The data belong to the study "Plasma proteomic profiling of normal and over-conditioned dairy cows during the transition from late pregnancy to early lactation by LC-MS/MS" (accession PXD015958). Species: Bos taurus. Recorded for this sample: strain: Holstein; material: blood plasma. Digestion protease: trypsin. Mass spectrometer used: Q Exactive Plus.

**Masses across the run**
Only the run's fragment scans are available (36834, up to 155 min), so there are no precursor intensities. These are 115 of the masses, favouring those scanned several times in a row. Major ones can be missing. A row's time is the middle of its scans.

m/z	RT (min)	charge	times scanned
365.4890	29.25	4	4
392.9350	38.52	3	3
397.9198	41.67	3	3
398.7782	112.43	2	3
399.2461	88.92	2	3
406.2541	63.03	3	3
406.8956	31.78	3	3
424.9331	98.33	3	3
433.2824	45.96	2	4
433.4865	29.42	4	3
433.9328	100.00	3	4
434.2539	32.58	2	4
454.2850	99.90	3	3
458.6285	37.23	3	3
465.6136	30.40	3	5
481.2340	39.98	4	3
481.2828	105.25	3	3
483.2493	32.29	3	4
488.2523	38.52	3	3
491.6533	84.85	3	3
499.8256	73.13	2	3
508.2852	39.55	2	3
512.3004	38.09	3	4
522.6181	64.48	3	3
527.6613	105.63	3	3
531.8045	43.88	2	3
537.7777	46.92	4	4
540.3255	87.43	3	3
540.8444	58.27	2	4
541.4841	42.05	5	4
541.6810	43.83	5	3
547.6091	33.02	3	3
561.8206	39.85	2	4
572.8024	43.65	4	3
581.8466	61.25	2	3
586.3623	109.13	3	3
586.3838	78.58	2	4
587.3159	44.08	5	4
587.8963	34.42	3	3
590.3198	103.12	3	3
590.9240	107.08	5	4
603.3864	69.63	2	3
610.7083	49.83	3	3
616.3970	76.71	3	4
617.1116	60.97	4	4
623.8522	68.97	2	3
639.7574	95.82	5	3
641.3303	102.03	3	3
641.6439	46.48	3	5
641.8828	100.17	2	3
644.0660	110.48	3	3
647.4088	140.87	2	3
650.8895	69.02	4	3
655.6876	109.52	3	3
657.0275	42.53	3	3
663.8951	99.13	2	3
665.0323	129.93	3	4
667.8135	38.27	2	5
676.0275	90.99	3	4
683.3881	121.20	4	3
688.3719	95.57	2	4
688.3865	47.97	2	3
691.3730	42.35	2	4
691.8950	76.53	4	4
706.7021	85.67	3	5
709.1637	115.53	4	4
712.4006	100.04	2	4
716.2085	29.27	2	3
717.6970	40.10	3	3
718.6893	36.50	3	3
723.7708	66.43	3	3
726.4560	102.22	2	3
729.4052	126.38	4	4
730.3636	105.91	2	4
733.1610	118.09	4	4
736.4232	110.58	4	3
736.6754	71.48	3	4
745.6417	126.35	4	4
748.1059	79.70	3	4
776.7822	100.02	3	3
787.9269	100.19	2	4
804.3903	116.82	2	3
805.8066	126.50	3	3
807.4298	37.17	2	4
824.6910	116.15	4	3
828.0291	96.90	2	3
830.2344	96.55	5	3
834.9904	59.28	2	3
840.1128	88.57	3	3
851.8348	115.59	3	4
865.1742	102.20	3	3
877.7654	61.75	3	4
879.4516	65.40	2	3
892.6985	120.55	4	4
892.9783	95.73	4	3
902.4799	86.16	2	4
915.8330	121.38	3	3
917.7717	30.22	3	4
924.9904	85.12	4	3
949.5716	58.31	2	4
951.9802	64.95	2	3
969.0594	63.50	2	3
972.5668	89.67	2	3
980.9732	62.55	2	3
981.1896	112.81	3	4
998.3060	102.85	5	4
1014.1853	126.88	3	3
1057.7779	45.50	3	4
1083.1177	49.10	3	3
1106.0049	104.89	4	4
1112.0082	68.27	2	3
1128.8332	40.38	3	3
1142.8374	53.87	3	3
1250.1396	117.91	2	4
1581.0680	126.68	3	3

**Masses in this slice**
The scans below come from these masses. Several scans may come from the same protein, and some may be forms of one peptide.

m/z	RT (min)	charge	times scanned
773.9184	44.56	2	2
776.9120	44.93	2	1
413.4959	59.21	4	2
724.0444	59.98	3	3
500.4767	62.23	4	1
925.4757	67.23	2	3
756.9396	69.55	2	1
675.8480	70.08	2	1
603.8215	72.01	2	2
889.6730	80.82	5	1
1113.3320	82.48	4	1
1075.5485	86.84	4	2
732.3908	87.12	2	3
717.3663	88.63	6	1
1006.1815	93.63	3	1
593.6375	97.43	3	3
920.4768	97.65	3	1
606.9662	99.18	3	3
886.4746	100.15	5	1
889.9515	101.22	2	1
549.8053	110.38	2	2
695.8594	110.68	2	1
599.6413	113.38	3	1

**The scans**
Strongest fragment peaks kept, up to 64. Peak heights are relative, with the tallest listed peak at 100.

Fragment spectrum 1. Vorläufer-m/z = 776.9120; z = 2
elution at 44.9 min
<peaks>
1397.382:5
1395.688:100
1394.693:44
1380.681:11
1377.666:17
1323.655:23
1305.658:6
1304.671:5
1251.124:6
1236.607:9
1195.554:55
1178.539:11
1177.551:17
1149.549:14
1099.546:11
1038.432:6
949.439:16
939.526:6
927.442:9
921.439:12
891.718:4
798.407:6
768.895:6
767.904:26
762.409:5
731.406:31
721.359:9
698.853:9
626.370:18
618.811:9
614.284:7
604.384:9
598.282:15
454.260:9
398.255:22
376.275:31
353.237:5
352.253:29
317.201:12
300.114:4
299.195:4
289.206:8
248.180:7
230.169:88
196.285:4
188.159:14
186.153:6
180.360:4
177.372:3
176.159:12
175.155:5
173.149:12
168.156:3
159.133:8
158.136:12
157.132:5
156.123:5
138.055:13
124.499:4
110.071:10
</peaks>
Top hit: [+229.1629]-SHC[+57.0215]IAEVEK[+229.1629] with a sodium ion in place of a proton (+21.982 Da); the site is not settled (0.90)
Assignments:
- imm(H), 110.071
- intact tag, 230.169
- a1, 289.206
- b1, 317.201
- y1, 376.275
- b2, 454.260
- b3, 614.284
- y8(2+), 618.811
- y3, 626.370
- precursor-H2O(2+), 767.904
- b5, 798.407
- b6, 927.442
- y6, 939.526
- y7, 1099.546
- a8, 1149.549
- b8, 1177.551
- y8, 1236.607

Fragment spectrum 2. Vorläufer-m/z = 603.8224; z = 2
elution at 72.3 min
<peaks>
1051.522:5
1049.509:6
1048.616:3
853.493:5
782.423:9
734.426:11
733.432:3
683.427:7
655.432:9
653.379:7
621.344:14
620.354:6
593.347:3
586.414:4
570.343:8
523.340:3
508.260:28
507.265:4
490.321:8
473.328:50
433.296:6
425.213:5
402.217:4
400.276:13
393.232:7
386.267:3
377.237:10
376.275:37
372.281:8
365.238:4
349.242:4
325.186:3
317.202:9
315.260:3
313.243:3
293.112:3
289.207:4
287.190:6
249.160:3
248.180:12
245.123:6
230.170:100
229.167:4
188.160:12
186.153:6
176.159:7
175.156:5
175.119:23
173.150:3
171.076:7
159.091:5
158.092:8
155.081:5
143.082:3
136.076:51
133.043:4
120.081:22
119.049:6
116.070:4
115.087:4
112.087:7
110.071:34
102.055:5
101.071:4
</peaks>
Top hit: [+229.1629]-FLYEYSR (0.95)
Assignments:
- imm(E), 102.055
- imm(R-NH3), 112.087
- imm(F), 120.081
- imm(Y), 136.076
- y1-NH3, 158.092
- y1, 175.119
- intact tag, 230.170
- y2-NH3, 245.123
- a1, 349.242
- b1, 377.237
- y3, 425.213
- b2, 490.321
- b3, 653.379
- b4, 782.423

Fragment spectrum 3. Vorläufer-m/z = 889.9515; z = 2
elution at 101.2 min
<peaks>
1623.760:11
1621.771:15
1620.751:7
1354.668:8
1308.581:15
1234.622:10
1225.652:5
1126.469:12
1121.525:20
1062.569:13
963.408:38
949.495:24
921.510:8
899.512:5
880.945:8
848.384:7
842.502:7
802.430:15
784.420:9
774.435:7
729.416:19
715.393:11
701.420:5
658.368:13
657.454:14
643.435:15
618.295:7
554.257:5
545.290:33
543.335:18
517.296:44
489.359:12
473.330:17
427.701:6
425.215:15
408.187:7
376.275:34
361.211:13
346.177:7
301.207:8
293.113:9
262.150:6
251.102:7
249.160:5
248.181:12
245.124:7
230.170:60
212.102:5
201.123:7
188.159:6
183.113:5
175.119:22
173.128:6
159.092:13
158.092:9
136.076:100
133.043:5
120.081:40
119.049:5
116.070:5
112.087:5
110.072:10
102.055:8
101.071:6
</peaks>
Compared with scan 2, the neutral mass is about 572.26 Da heavier. Shared peaks include that scan's y1 and y3. Shifted by that mass: scan 2's b1 to 949.495 (b7 here), b2 to 1062.569 (b8 here), b3 to 1225.652 (b9 here), b4 to 1354.668 (b10 here).
Top hit: [+229.1629]-D[-18.0106]AFLGSFLYEYSR (0.85)
Assignments:
- imm(E), 102.055
- imm(R-NH3), 112.087
- imm(F), 120.081
- imm(Y), 136.076
- y1-NH3, 158.092
- y1, 175.119
- intact tag, 230.170
- y2-NH3, 245.124
- int YS, 251.102
- y2, 262.150
- int YE, 293.113
- y3-NH3, 408.187
- y3, 425.215
- a3, 517.296
- b3, 545.290
- y4, 554.257
- b4, 658.368
- b5, 715.393
- a6, 774.435
- b6-H2O, 784.420
- b6, 802.430
- precursor-H2O(2+), 880.945
- b7, 949.495
- b8, 1062.569
- y9, 1121.525
- b9, 1225.652
- y10, 1234.622
- b10, 1354.668

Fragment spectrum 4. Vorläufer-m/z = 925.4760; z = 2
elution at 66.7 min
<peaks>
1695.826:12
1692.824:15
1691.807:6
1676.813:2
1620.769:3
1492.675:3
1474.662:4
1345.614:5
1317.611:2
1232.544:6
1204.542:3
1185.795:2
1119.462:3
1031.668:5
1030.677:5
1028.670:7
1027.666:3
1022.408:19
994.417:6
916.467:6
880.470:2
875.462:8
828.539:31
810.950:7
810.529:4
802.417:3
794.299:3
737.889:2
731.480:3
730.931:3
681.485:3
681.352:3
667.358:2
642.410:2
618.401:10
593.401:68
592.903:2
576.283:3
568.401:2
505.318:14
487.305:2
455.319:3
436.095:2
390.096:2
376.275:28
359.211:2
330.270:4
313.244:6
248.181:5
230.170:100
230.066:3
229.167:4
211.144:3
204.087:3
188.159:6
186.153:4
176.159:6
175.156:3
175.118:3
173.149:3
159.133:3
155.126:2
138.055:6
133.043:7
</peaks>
Top hit: [+229.1629]-EC[+57.0215]C[+57.0215]DK[+100.0160]PLLEK[+229.1629] (0.90)
Assignments:
- imm(C(cam)), 133.043
- intact tag, 230.170
- b1, 359.211
- y1, 376.275
- int C[+57.0215]C[+57.0215]D, 436.095
- y2-H2O, 487.305
- y2, 505.318
- y3, 618.401
- y4, 731.480
- b4, 794.299
- y5-H2O, 810.529
- y5, 828.539
- precursor-H2O(2+), 916.467
- a5, 994.417
- b5, 1022.408
- b6, 1119.462
- b7, 1232.544
- b8, 1345.614
- b9, 1474.662

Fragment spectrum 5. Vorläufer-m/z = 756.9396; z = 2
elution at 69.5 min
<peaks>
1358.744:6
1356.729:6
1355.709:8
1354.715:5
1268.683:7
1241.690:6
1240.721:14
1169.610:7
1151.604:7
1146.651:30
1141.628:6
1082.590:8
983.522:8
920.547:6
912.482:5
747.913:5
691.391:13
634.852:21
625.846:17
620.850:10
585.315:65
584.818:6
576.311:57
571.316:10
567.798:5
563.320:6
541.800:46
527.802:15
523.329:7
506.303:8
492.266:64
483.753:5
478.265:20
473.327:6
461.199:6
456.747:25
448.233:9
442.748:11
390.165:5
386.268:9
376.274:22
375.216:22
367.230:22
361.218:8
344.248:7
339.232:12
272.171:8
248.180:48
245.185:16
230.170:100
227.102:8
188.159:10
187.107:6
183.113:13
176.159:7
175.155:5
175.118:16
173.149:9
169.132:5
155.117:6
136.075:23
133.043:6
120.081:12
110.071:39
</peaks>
Top hit: [+229.1629]-RHPEYAVSVLL (0.99)
Assignments:
- imm(H), 110.071
- imm(Y), 136.075
- int VS, 187.107
- int PE, 227.102
- intact tag, 230.170
- y2, 245.185
- y3, 344.248
- b1, 386.268
- int PEY, 390.165
- b5-NH3(2+), 448.233
- b5(2+), 456.747
- int PEYA, 461.199
- b6-NH3(2+), 483.753
- b6(2+), 492.266
- b2-NH3, 506.303
- b2, 523.329
- b7(2+), 541.800
- b8-H2O(2+), 576.311
- b8(2+), 585.315
- b9-H2O(2+), 625.846
- b9(2+), 634.852
- b10(2+), 691.391
- b5, 912.482
- b6, 983.522
- b7, 1082.590
- a8, 1141.628
- b8-H2O, 1151.604
- b8, 1169.610
- b9, 1268.683

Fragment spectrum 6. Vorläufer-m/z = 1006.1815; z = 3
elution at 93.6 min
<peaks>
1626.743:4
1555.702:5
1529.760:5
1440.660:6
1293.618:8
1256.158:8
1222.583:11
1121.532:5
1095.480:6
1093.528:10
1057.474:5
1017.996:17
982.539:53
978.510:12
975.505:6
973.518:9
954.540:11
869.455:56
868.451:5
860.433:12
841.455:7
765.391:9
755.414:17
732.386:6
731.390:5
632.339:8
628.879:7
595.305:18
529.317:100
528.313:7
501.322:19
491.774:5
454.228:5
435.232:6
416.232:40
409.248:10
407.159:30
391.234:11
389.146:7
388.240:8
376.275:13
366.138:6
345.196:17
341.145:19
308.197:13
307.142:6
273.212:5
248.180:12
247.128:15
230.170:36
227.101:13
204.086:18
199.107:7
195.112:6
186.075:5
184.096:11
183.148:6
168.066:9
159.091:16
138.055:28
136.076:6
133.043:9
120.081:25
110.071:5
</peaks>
Top hit: [+229.1629]-DAIPENLPPLTADFAEDK[+100.0160]DVC[+57.0215]K[+229.1629] (0.75)
Assignments:
- imm(F), 120.081
- imm(C(cam)), 133.043
- int PP, 195.112
- int PE-CO, 199.107
- int PE, 227.101
- intact tag, 230.170
- int LPP, 308.197
- int PEN, 341.145
- b1, 345.196
- y1, 376.275
- a2, 388.240
- b2, 416.232
- int IPEN, 454.228
- a3, 501.322
- b3, 529.317
- int PPLTAD, 595.305
- y4-H2O, 732.386
- b5, 755.414
- a6, 841.455
- b6, 869.455
- a7, 954.540
- y5, 978.510
- b7, 982.539
- y15(2+), 1017.996
- y6, 1093.528
- y7, 1222.583
- y8, 1293.618
- y10, 1555.702
- y11, 1626.743

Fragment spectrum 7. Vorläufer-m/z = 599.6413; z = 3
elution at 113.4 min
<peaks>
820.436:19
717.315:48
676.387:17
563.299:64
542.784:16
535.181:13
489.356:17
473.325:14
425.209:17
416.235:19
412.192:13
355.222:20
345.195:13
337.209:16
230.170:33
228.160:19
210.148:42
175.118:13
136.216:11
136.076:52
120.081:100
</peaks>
Against scan 3, this peptide measures about 18.01 Da heavier. Recurring here: that scan's y1 and y3. Moved by the same mass: scan 3's b3 to 563.299, b4 to 676.387, b6 to 820.436.
Top hit: [+229.1629]-DAFLGSFLYEYSR (0.99)
Assignments:
- imm(F), 120.081
- imm(Y), 136.076
- y1, 175.118
- intact tag, 230.170
- b1, 345.195
- b2, 416.235
- y3, 425.209
- b3, 563.299
- b4, 676.387
- y5, 717.315
- b6, 820.436

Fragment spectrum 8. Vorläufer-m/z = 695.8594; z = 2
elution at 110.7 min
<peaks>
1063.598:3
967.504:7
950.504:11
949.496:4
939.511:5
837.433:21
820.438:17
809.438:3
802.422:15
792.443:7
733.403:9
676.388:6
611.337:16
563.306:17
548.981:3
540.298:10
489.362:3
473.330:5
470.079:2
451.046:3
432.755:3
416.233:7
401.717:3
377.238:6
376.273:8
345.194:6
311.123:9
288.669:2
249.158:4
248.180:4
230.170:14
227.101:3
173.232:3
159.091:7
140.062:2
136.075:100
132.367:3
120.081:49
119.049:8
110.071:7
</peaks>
Against scan 7, this peptide measures about 406.20 Da lighter. Shared peaks include scan 7's b1, b2, b3, b4 and b6. Shifted by that mass: that scan's y5 to 311.123 (y2 here).
Top hit: [+229.1629]-DAFLGSFLYE (0.99)
Assignments:
- imm(F), 120.081
- imm(Y), 136.075
- intact tag, 230.170
- y2, 311.123
- b1, 345.194
- b2, 416.233
- b3, 563.306
- b4, 676.388
- b5, 733.403
- a6, 792.443
- b6-H2O, 802.422
- b6, 820.438
- a7, 939.511
- b7-H2O, 949.496
- b7, 967.504

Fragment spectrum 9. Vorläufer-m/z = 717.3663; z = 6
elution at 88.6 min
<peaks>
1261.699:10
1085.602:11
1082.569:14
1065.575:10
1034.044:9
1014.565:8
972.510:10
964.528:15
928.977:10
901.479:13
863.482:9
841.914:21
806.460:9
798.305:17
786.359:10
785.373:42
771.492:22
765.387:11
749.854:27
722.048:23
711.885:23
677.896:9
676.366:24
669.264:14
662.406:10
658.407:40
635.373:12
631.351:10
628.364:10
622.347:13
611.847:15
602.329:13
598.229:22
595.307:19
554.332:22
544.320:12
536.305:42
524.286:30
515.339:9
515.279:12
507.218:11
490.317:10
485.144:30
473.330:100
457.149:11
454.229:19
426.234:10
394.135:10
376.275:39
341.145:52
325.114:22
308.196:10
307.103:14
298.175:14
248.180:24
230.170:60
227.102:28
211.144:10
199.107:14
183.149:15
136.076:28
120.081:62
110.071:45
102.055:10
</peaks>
Top hit: [+229.1629]-SHC[+57.0215]IAEVEK[+100.0160]DAIPENLPPLTADFAEDK[+229.1629]DVC[+57.0215]K[+229.1629] (0.40)
Assignments:
- imm(E), 102.055
- imm(H), 110.071
- imm(F), 120.081
- intact tag, 230.170
- int LPP, 308.196
- int PEN, 341.145
- y1, 376.275
- int IPEN, 454.229
- y2, 536.305
- y5(2+), 554.332
- int PPLTAD, 595.307
- int EDK[+229.1629], 602.329
- y6(2+), 611.847
- y3, 635.373
- y7(2+), 676.366
- y8(2+), 711.885
- y15(3+), 722.048
- b10(2+), 749.854
- b11(2+), 785.373
- b12(2+), 841.914
- y12(2+), 928.977
- y14(2+), 1034.044
- y15(2+), 1082.569

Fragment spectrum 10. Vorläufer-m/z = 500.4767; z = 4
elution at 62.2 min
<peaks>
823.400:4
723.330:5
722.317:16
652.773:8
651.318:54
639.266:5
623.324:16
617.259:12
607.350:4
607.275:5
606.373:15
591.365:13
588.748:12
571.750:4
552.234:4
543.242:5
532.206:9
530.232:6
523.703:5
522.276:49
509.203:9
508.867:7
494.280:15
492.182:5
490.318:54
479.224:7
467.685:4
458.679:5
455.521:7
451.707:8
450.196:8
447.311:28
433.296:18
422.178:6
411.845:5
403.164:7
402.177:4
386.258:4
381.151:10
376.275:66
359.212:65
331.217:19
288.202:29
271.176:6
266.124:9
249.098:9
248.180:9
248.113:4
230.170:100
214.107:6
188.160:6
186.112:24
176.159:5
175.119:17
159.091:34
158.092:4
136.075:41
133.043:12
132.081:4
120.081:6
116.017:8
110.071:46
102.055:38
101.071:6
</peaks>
Top hit: [+229.1629]-EYEATLEEC[+57.0215]C[+57.0215]AK[+229.1629] and a calcium ion in place of two protons (+37.947 Da), position not fixed by the fragments (0.90)
Assignments:
- imm(E), 102.055
- imm(C(cam)), 133.043
- imm(Y), 136.075
- intact tag, 230.170
- a1, 331.217
- b1, 359.212
- y1, 376.275
- y2, 447.311
- y5-H2O(2+), 458.679
- y5(2+), 467.685
- a2, 494.280
- b2, 522.276
- y6(2+), 532.206
- y7(2+), 588.748
- a3, 623.324
- y8(2+), 639.266
- b3, 651.318
- b5, 823.400

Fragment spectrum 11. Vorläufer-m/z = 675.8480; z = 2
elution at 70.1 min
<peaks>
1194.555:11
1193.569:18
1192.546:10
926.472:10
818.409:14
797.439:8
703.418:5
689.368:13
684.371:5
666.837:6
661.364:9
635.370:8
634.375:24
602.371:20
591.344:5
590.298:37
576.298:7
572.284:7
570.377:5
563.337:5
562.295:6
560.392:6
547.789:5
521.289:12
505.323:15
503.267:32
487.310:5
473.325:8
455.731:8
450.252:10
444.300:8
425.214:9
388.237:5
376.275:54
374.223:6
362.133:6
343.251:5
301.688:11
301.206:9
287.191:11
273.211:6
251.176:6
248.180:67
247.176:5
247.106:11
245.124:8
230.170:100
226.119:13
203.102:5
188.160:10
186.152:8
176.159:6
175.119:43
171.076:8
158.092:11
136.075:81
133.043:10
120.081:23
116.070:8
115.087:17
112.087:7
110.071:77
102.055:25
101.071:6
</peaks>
Against scan 2, this peptide measures about 144.05 Da heavier. The peaks in common include scan 2's y1 and y3. Moved by the same mass: that scan's b1 to 521.289 (b3 here), b2 to 634.375 (b4 here), b3 to 797.439 (b5 here), b4 to 926.472 (b6 here).
Top hit: [+229.1629]-GSFLYEYSR (0.99)
Assignments:
- imm(E), 102.055
- imm(R-NH3), 112.087
- imm(F), 120.081
- imm(Y), 136.075
- y1-NH3, 158.092
- y1, 175.119
- intact tag, 230.170
- y2-NH3, 245.124
- b1, 287.191
- b2, 374.223
- y3, 425.214
- b3, 521.289
- b4, 634.375
- precursor-H2O(2+), 666.837
- b5, 797.439
- b6, 926.472

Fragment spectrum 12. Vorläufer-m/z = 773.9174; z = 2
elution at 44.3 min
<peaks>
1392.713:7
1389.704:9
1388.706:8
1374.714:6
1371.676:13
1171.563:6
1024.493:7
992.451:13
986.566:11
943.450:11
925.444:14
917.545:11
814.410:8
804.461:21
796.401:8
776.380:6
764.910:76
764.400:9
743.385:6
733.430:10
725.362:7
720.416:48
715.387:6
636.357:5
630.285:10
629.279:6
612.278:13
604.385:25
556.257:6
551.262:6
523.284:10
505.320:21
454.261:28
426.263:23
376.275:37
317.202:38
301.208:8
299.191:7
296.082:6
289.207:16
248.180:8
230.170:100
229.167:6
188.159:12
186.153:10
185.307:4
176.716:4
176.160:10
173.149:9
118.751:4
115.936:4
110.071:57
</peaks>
Against scan 1, this peptide measures about 5.99 Da lighter. Recurring here: scan 1's b1 and y1. Moved by the same mass: scan 1's b8 to 1171.563.
Top hit: [+229.1629]-SH[+15.9949]C[+57.0215]IAEVEK[+229.1629] (0.90)
Assignments:
- imm(H), 110.071
- intact tag, 230.170
- a1, 289.207
- b1, 317.202
- y1, 376.275
- y2, 505.320
- y3, 604.385
- b3-H2O, 612.278
- b3, 630.285
- b4-H2O, 725.362
- y4, 733.430
- precursor-H2O(2+), 764.910
- b5-H2O, 796.401
- y5, 804.461
- b5, 814.410
- y6, 917.545
- b6-H2O, 925.444
- b6, 943.450
- b7-H2O, 1024.493
- b8, 1171.563

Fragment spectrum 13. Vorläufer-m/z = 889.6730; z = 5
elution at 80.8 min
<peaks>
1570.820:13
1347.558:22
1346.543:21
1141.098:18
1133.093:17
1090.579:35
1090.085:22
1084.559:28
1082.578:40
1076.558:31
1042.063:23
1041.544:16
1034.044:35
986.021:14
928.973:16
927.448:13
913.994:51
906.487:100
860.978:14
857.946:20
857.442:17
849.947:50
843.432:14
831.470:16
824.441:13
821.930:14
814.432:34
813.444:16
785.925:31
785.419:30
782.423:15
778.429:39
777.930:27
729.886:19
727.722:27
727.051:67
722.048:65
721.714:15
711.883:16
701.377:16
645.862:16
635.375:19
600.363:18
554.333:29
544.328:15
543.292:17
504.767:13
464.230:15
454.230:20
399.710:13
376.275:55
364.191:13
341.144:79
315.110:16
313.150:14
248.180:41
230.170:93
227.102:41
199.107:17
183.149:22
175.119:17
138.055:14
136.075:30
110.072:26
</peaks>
Top hit: [+229.1629]-SHC[+57.0215]IAEVEK[+229.1629]DAIP[+15.9949]ENLPPLTADFAEDK[+229.1629]DVC[+57.0215]K[+229.1629] (0.45) / [+229.1629]-SHC[+57.0215]IAEVEK[+229.1629]DAIPENLP[+15.9949]PLTADFAEDK[+229.1629]DVC[+57.0215]K[+229.1629] (0.25)
The site of the modification is ambiguous.
Assignments (first sequence):
- imm(H), 110.072
- intact tag, 230.170
- b4(2+), 364.191
- y1, 376.275
- b5(2+), 399.710
- int ENLP, 454.230
- b6(2+), 464.230
- b10(3+), 543.292
- int K[+229.1629]DA, 544.328
- y5(2+), 554.333
- y3, 635.375
- y8(2+), 711.883
- y15(3+), 722.048
- y9(2+), 785.419
- y9(2+) 13C, 785.925
- b10(2+), 814.432
- b11(2+), 849.947
- b12(2+), 906.487
- b6, 927.448
- y12(2+), 928.973
- y14(2+), 1034.044
- y15(2+), 1082.578
- b15(2+), 1084.559
- b16(2+), 1141.098

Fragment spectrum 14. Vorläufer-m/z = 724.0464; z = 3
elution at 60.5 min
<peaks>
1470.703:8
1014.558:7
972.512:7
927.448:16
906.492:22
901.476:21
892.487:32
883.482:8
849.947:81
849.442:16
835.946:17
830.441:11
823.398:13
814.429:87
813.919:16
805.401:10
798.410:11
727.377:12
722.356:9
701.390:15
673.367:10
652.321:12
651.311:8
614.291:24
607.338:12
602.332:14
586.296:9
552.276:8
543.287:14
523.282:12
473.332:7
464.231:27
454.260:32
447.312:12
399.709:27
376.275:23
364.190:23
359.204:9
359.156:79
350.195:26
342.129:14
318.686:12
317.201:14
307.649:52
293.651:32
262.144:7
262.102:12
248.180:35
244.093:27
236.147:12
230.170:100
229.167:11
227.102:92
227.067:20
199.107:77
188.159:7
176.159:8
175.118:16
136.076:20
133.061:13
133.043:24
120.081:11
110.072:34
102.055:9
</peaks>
Compared with scan 1, the neutral mass is about 617.31 Da heavier. Recurring here: scan 1's b1, b2, b3, b5 and b6.
Top hit: [+229.1629]-SHC[+57.0215]IAEVEK[+229.1629]DAIPEN (0.99)
Assignments:
- imm(E), 102.055
- imm(H), 110.072
- imm(C(cam)), 133.043
- y1, 133.061
- int PE-CO, 199.107
- int PE, 227.102
- intact tag, 230.170
- y2-H2O, 244.093
- y2, 262.102
- b3(2+), 307.649
- b1, 317.201
- y3-NH3, 342.129
- y3, 359.156
- b4(2+), 364.190
- b5(2+), 399.709
- b2, 454.260
- b6(2+), 464.231
- a3, 586.296
- int EK[+229.1629]D, 602.332
- b3, 614.291
- int EK[+229.1629]DA, 673.367
- b4, 727.377
- b5, 798.410
- b10(2+), 814.429
- b11(2+), 849.947
- b12(2+), 906.492
- b6, 927.448

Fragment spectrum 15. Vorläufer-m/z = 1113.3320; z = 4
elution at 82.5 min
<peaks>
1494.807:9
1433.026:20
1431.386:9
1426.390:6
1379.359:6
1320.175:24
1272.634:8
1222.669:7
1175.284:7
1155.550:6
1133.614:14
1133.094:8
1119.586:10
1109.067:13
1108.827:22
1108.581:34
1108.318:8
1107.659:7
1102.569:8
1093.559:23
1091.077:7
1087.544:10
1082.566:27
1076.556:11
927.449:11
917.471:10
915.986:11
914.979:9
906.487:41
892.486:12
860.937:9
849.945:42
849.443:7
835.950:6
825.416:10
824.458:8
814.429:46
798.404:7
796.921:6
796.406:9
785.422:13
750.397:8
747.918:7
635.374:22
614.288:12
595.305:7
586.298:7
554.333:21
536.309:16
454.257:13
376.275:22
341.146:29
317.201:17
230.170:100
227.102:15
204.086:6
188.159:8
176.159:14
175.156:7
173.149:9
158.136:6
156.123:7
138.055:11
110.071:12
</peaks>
Against scan 1, this peptide measures about 2897.49 Da heavier. Shared peaks include that scan's b1, b2, b3, b5, b6 and y1.
Top hit: [+229.1629]-SHC[+57.0215]IAEVEK[+229.1629]DAIPENLPPLTADFAEDK[+229.1629]DVC[+57.0215]K[+229.1629] + a sodium ion in place of a proton (+21.982 Da) (site open) (0.90)
Assignments:
- imm(H), 110.071
- int PE, 227.102
- intact tag, 230.170
- b1, 317.201
- int PEN, 341.146
- y1, 376.275
- b2, 454.257
- y2, 536.309
- y5(2+), 554.333
- a3, 586.298
- b3, 614.288
- y3, 635.374
- b9-H2O(2+), 747.918
- y4, 750.397
- y9(2+), 785.422
- b5, 798.404
- b10(2+), 814.429
- b11(2+), 849.945
- b12(2+), 906.487
- b6, 927.449
- b15(2+), 1076.556
- y15(2+), 1093.559
- y5, 1107.659
- precursor-H2O(4+), 1108.827
- precursor-NH3(4+), 1109.067
- b16(2+), 1133.094
- b8, 1155.550
- y25(3+), 1175.284
- y6, 1222.669
- b28(3+), 1272.634
- y19(2+), 1320.175
- b9-H2O, 1494.807

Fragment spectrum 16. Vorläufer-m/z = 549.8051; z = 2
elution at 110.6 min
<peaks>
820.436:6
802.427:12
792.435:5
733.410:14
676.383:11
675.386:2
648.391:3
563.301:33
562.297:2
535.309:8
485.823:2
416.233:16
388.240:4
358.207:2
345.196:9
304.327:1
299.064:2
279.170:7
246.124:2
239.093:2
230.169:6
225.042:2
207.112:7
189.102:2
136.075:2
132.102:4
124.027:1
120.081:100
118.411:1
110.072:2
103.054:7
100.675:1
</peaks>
Against scan 8, this peptide measures about 292.11 Da lighter. Shared peaks include scan 8's b1, b2, b3, b4, b5 and b6.
Top hit: [+229.1629]-DAFLGSFL (0.99)
Assignments:
- imm(F), 120.081
- y1, 132.102
- intact tag, 230.169
- y2, 279.170
- b1, 345.196
- a2, 388.240
- b2, 416.233
- a3, 535.309
- b3, 563.301
- a4, 648.391
- b4, 676.383
- b5, 733.410
- b6-H2O, 802.427
- b6, 820.436

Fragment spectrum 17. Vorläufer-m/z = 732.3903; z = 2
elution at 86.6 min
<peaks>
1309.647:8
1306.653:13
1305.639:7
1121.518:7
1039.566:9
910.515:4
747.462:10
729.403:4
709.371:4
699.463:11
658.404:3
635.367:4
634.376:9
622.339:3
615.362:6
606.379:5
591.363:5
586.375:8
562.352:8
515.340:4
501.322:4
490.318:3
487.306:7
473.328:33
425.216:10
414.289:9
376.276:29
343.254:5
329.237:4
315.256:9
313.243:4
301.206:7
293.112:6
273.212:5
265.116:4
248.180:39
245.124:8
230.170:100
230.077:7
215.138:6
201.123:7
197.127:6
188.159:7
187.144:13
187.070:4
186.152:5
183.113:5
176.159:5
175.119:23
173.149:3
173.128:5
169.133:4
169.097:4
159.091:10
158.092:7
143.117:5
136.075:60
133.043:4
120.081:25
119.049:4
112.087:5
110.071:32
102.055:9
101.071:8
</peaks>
Relative to scan 11, this peptide measures about 113.08 Da heavier. Shared peaks include that scan's y1 and y3. Shifted by that mass: that scan's b2 to 487.306 (b3 here), b3 to 634.376 (b4 here), b4 to 747.462 (b5 here), b5 to 910.515 (b6 here), b6 to 1039.566 (b7 here).
Top hit: [+229.1629]-LGSFLYEYSR (0.99)
Assignments:
- imm(E), 102.055
- imm(R-NH3), 112.087
- imm(F), 120.081
- imm(Y), 136.075
- y1-NH3, 158.092
- y1, 175.119
- intact tag, 230.170
- y2-NH3, 245.124
- a1, 315.256
- b1, 343.254
- y3, 425.216
- b3, 487.306
- a4, 606.379
- b4, 634.376
- b5, 747.462
- b6, 910.515
- b7, 1039.566
- y9, 1121.518

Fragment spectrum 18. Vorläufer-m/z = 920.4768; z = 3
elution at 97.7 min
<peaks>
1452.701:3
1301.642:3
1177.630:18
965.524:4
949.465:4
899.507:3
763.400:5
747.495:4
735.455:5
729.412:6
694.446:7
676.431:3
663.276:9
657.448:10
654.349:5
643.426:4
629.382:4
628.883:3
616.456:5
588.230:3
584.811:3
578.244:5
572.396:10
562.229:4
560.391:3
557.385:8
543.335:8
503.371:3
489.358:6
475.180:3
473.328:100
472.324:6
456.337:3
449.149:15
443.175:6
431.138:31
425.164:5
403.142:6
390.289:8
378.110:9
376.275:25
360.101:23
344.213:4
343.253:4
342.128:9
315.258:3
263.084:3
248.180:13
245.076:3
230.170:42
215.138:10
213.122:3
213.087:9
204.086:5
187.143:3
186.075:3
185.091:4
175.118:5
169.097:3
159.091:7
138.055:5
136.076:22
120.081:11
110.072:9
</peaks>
Top hit: [+229.1629]-NYQEAK[+229.1629]DAFLGSFLYEYSR (0.90)
Assignments:
- imm(F), 120.081
- imm(Y), 136.076
- y1, 175.118
- intact tag, 230.170
- b1, 344.213
- b7(2+), 654.349
- b9(2+), 763.400
- y12, 1452.701

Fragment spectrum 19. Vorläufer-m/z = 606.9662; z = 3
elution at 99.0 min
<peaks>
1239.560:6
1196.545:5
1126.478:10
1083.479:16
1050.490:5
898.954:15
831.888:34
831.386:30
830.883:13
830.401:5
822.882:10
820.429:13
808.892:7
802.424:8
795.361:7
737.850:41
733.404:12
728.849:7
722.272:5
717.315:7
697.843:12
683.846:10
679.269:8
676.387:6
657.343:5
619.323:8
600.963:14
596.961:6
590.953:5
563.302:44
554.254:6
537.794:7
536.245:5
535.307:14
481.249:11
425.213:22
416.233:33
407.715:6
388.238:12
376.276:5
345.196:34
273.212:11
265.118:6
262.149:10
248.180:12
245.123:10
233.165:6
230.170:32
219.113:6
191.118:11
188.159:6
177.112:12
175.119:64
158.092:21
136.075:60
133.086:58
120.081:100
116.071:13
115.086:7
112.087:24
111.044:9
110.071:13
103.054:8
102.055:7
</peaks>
Top hit: none found

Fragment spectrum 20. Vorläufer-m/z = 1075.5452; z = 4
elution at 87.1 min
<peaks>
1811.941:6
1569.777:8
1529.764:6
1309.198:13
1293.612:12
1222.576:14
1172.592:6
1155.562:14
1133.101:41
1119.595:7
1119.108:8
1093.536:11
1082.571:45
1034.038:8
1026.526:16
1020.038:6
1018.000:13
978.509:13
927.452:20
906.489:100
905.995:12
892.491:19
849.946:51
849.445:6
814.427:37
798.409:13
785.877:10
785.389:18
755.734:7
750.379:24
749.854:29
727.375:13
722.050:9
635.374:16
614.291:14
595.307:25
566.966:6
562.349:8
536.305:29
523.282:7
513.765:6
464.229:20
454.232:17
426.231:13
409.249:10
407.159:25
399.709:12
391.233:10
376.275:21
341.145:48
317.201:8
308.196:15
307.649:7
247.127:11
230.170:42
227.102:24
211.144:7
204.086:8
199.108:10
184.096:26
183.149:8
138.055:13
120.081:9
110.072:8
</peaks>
Relative to scan 15, this peptide measures about 151.15 Da lighter. Shared peaks include that scan's b8, b10(2+), b11(2+), b12(2+), b16(2+), y1, y2 and y3. Moved by the same mass, divided by the ion's charge: scan 15's y15(2+) to 1018.000.
Top hit: [+229.1629]-SHC[+57.0215]IAEVEK[+229.1629]DAIPENLPPLTADFAEDK[+100.0160]DVC[+57.0215]K[+229.1629] (0.90)
Assignments:
- imm(H), 110.072
- imm(F), 120.081
- int IP-CO, 183.149
- int PE-CO, 199.108
- int IP, 211.144
- int PE, 227.102
- intact tag, 230.170
- b3(2+), 307.649
- int LPP, 308.196
- b1, 317.201
- int PEN, 341.145
- y1, 376.275
- b5(2+), 399.709
- int IPEN, 454.232
- b6(2+), 464.229
- b7(2+), 513.765
- y2, 536.305
- b11(3+), 566.966
- int PPLTAD, 595.307
- b3, 614.291
- y3, 635.374
- b4, 727.375
- b16(3+), 755.734
- b5, 798.409
- b10(2+), 814.427
- b11(2+), 849.946
- b12(2+), 906.489
- b6, 927.452
- y5, 978.509
- y15(2+), 1018.000
- b7, 1026.526
- y6, 1093.536
- b16(2+), 1133.101
- b8, 1155.562
- y7, 1222.576
- y8, 1293.612

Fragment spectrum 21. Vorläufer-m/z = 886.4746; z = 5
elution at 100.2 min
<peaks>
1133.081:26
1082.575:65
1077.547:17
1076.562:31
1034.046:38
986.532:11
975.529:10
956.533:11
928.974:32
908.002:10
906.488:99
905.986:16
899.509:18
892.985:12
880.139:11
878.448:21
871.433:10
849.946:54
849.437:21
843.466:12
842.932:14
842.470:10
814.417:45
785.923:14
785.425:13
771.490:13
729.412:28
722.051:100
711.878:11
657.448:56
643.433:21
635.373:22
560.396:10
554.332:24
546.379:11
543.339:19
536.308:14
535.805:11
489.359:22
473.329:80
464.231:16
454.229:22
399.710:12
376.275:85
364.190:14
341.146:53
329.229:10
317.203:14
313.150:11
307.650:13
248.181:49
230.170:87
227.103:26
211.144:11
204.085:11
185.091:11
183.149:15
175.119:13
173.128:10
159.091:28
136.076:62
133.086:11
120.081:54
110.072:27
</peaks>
Against scan 15, the neutral mass is about 21.96 Da lighter. The peaks in common include that scan's b11(2+), b12(2+), b15(2+), y1, y2, y3, y5(2+) and y9(2+). Shifted by that mass, divided by the ion's charge: scan 15's y15(2+) to 1082.575.
Top hit: [+229.1629]-SHC[+57.0215]IAEVEK[+229.1629]DAIPENLPPLTADFAEDK[+229.1629]DVC[+57.0215]K[+229.1629] (0.99)
Assignments:
- imm(H), 110.072
- imm(F), 120.081
- int IP-CO, 183.149
- int IP, 211.144
- int PE, 227.103
- intact tag, 230.170
- b3(2+), 307.650
- b1, 317.203
- int PEN, 341.146
- b4(2+), 364.190
- y1, 376.275
- b5(2+), 399.710
- int IPEN, 454.229
- b6(2+), 464.231
- y2, 536.308
- y5(2+), 554.332
- y3, 635.373
- y8(2+), 711.878
- y15(3+), 722.051
- y9(2+), 785.425
- y9(2+) 13C, 785.923
- b10(2+), 814.417
- y10(2+), 842.932
- b11(2+), 849.946
- y11(2+), 878.448
- b12(2+), 906.488
- y12(2+), 928.974
- y14(2+), 1034.046
- b15(2+), 1076.562
- y15(2+), 1082.575

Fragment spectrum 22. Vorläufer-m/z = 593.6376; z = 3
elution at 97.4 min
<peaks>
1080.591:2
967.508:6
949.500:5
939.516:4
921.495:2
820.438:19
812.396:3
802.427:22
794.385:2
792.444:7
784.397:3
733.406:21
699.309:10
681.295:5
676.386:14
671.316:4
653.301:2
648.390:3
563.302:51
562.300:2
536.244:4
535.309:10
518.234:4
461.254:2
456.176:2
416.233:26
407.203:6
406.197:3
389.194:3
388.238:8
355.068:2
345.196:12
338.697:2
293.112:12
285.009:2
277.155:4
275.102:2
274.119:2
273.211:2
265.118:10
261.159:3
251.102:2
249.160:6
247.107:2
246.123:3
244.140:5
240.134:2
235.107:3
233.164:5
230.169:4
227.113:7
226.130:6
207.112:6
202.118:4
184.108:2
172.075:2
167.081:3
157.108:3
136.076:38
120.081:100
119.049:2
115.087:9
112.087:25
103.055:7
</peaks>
Relative to scan 7, the neutral mass is about 18.01 Da lighter. Recurring here: that scan's b1, b2, b3, b4 and b6. Moved by the same mass: scan 7's y3 to 407.203, y5 to 699.309.
Top hit: [+229.1629]-DAFLGSFLYEYS[-18.0106]R (0.80)
Assignments:
- imm(R-NH3), 112.087
- imm(F), 120.081
- imm(Y), 136.076
- y1-H2O, 157.108
- int SF-CO, 207.112
- y2-H2O, 226.130
- y2-NH3, 227.113
- intact tag, 230.169
- int FL-CO, 233.164
- int SF, 235.107
- y2, 244.140
- int LY-CO, 249.160
- int FL, 261.159
- int YE-CO, 265.118
- int YE-H2O, 275.102
- int LY, 277.155
- int YE, 293.112
- b1, 345.196
- a2, 388.238
- y3-H2O, 389.194
- int LYE, 406.197
- y3, 407.203
- b2, 416.233
- int YEY, 456.176
- y4-H2O, 518.234
- a3, 535.309
- y4, 536.244
- b3, 563.302
- a4, 648.390
- b4, 676.386
- y5-H2O, 681.295
- y5, 699.309
- b5, 733.406
- a6, 792.444
- y6-H2O, 794.385
- b6-H2O, 802.427
- y6, 812.396
- b6, 820.438
- a7, 939.516
- b7-H2O, 949.500
- b7, 967.508
- b8, 1080.591

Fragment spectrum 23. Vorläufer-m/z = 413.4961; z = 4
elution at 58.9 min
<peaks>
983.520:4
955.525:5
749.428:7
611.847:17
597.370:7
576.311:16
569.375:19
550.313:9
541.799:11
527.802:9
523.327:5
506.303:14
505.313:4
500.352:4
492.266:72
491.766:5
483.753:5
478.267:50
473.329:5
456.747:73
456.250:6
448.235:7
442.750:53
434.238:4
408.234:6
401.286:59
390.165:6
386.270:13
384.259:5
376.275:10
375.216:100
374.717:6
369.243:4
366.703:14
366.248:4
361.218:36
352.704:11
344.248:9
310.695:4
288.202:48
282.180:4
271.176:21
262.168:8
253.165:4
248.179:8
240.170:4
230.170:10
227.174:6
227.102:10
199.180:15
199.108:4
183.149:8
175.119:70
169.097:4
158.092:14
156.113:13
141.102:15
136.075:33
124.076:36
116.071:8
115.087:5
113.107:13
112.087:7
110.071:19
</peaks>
Compared with scan 5, the neutral mass is about 138.09 Da heavier. Shared peaks include that scan's b1, b2, b5(2+), b6, b6(2+) and b7(2+).
Top hit: [+229.1629]-RHPEYAVS[-18.0106]VLLR (0.90)
Assignments:
- imm(H), 110.071
- imm(R-NH3), 112.087
- imm(Y), 136.075
- int VS[-18.0106]-CO, 141.102
- y1-NH3, 158.092
- int VS[-18.0106], 169.097
- y1, 175.119
- int PE-CO, 199.108
- int LL-CO, 199.180
- int PE, 227.102
- int LL, 227.174
- intact tag, 230.170
- b2-H2O(2+), 253.165
- b2(2+), 262.168
- y2-NH3, 271.176
- int S[-18.0106]VL, 282.180
- y2, 288.202
- b3(2+), 310.695
- b4-NH3(2+), 366.703
- b4(2+), 375.216
- y3-NH3, 384.259
- b1, 386.270
- int PEY, 390.165
- y3, 401.286
- b5-NH3(2+), 448.235
- b5(2+), 456.747
- b6-NH3(2+), 483.753
- b6(2+), 492.266
- y4, 500.352
- b2-H2O, 505.313
- b2-NH3, 506.303
- b2, 523.327
- b7(2+), 541.799
- y5, 569.375
- b8(2+), 576.311
- b4, 749.428
- a6, 955.525
- b6, 983.520

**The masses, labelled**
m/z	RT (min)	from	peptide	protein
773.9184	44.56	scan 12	[+229.1629]-SH[+15.9949]C[+57.0215]IAEVEK[+229.1629]	ALB
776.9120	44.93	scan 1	[+229.1629]-SHC[+57.0215]IAEVEK[+229.1629] plus a sodium ion in place of a proton (+21.982 Da), site not determined	ALB
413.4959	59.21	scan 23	[+229.1629]-RHPEYAVS[-18.0106]VLLR	ALB
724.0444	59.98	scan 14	[+229.1629]-SHC[+57.0215]IAEVEK[+229.1629]DAIPEN	ALB
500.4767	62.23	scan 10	[+229.1629]-EYEATLEEC[+57.0215]C[+57.0215]AK[+229.1629] and a calcium ion in place of two protons (+37.947 Da), position not fixed by the fragments	ALB
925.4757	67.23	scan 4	[+229.1629]-EC[+57.0215]C[+57.0215]DK[+100.0160]PLLEK[+229.1629]	ALB
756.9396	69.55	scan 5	[+229.1629]-RHPEYAVSVLL	ALB
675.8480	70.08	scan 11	[+229.1629]-GSFLYEYSR	ALB
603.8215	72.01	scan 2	[+229.1629]-FLYEYSR	ALB (or a close relative)
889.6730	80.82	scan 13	[+229.1629]-SHC[+57.0215]IAEVEK[+229.1629]DAIP[+15.9949]ENLPPLTADFAEDK[+229.1629]DVC[+57.0215]K[+229.1629] (only a guess)	ALB, if the peptide is right
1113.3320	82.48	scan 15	[+229.1629]-SHC[+57.0215]IAEVEK[+229.1629]DAIPENLPPLTADFAEDK[+229.1629]DVC[+57.0215]K[+229.1629] with a sodium ion in place of a proton (+21.982 Da) (unlocalised)	ALB
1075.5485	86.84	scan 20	[+229.1629]-SHC[+57.0215]IAEVEK[+229.1629]DAIPENLPPLTADFAEDK[+100.0160]DVC[+57.0215]K[+229.1629]	ALB
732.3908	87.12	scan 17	[+229.1629]-LGSFLYEYSR	ALB
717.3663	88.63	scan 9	[+229.1629]-SHC[+57.0215]IAEVEK[+100.0160]DAIPENLPPLTADFAEDK[+229.1629]DVC[+57.0215]K[+229.1629] (only a guess)	ALB, if the peptide is right
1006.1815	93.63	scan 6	[+229.1629]-DAIPENLPPLTADFAEDK[+100.0160]DVC[+57.0215]K[+229.1629] (uncertain)	ALB, if the peptide is right
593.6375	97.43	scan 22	[+229.1629]-DAFLGSFLYEYS[-18.0106]R (uncertain)	ALB, if the peptide is right
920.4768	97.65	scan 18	[+229.1629]-NYQEAK[+229.1629]DAFLGSFLYEYSR	ALB
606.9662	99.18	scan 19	not assigned	-
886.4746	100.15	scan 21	[+229.1629]-SHC[+57.0215]IAEVEK[+229.1629]DAIPENLPPLTADFAEDK[+229.1629]DVC[+57.0215]K[+229.1629]	ALB
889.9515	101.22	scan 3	[+229.1629]-D[-18.0106]AFLGSFLYEYSR	ALB
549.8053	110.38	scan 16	[+229.1629]-DAFLGSFL	ALB
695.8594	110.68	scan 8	[+229.1629]-DAFLGSFLYE	ALB
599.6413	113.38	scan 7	[+229.1629]-DAFLGSFLYEYSR	ALB

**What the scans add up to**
- Scans 1, 2, 3, 4, 5, 7, 8, 10, 11, 12, 14, 15, 16, 17, 18, 20, 21 and 23: 14 peptides of Albumin (ALB, P02769). These scans cover residues 300-371 and 375-386 of its 607 residues. 1 of the peptides could also come from a close relative. Scans 6, 9, 13 and 22 may belong here too.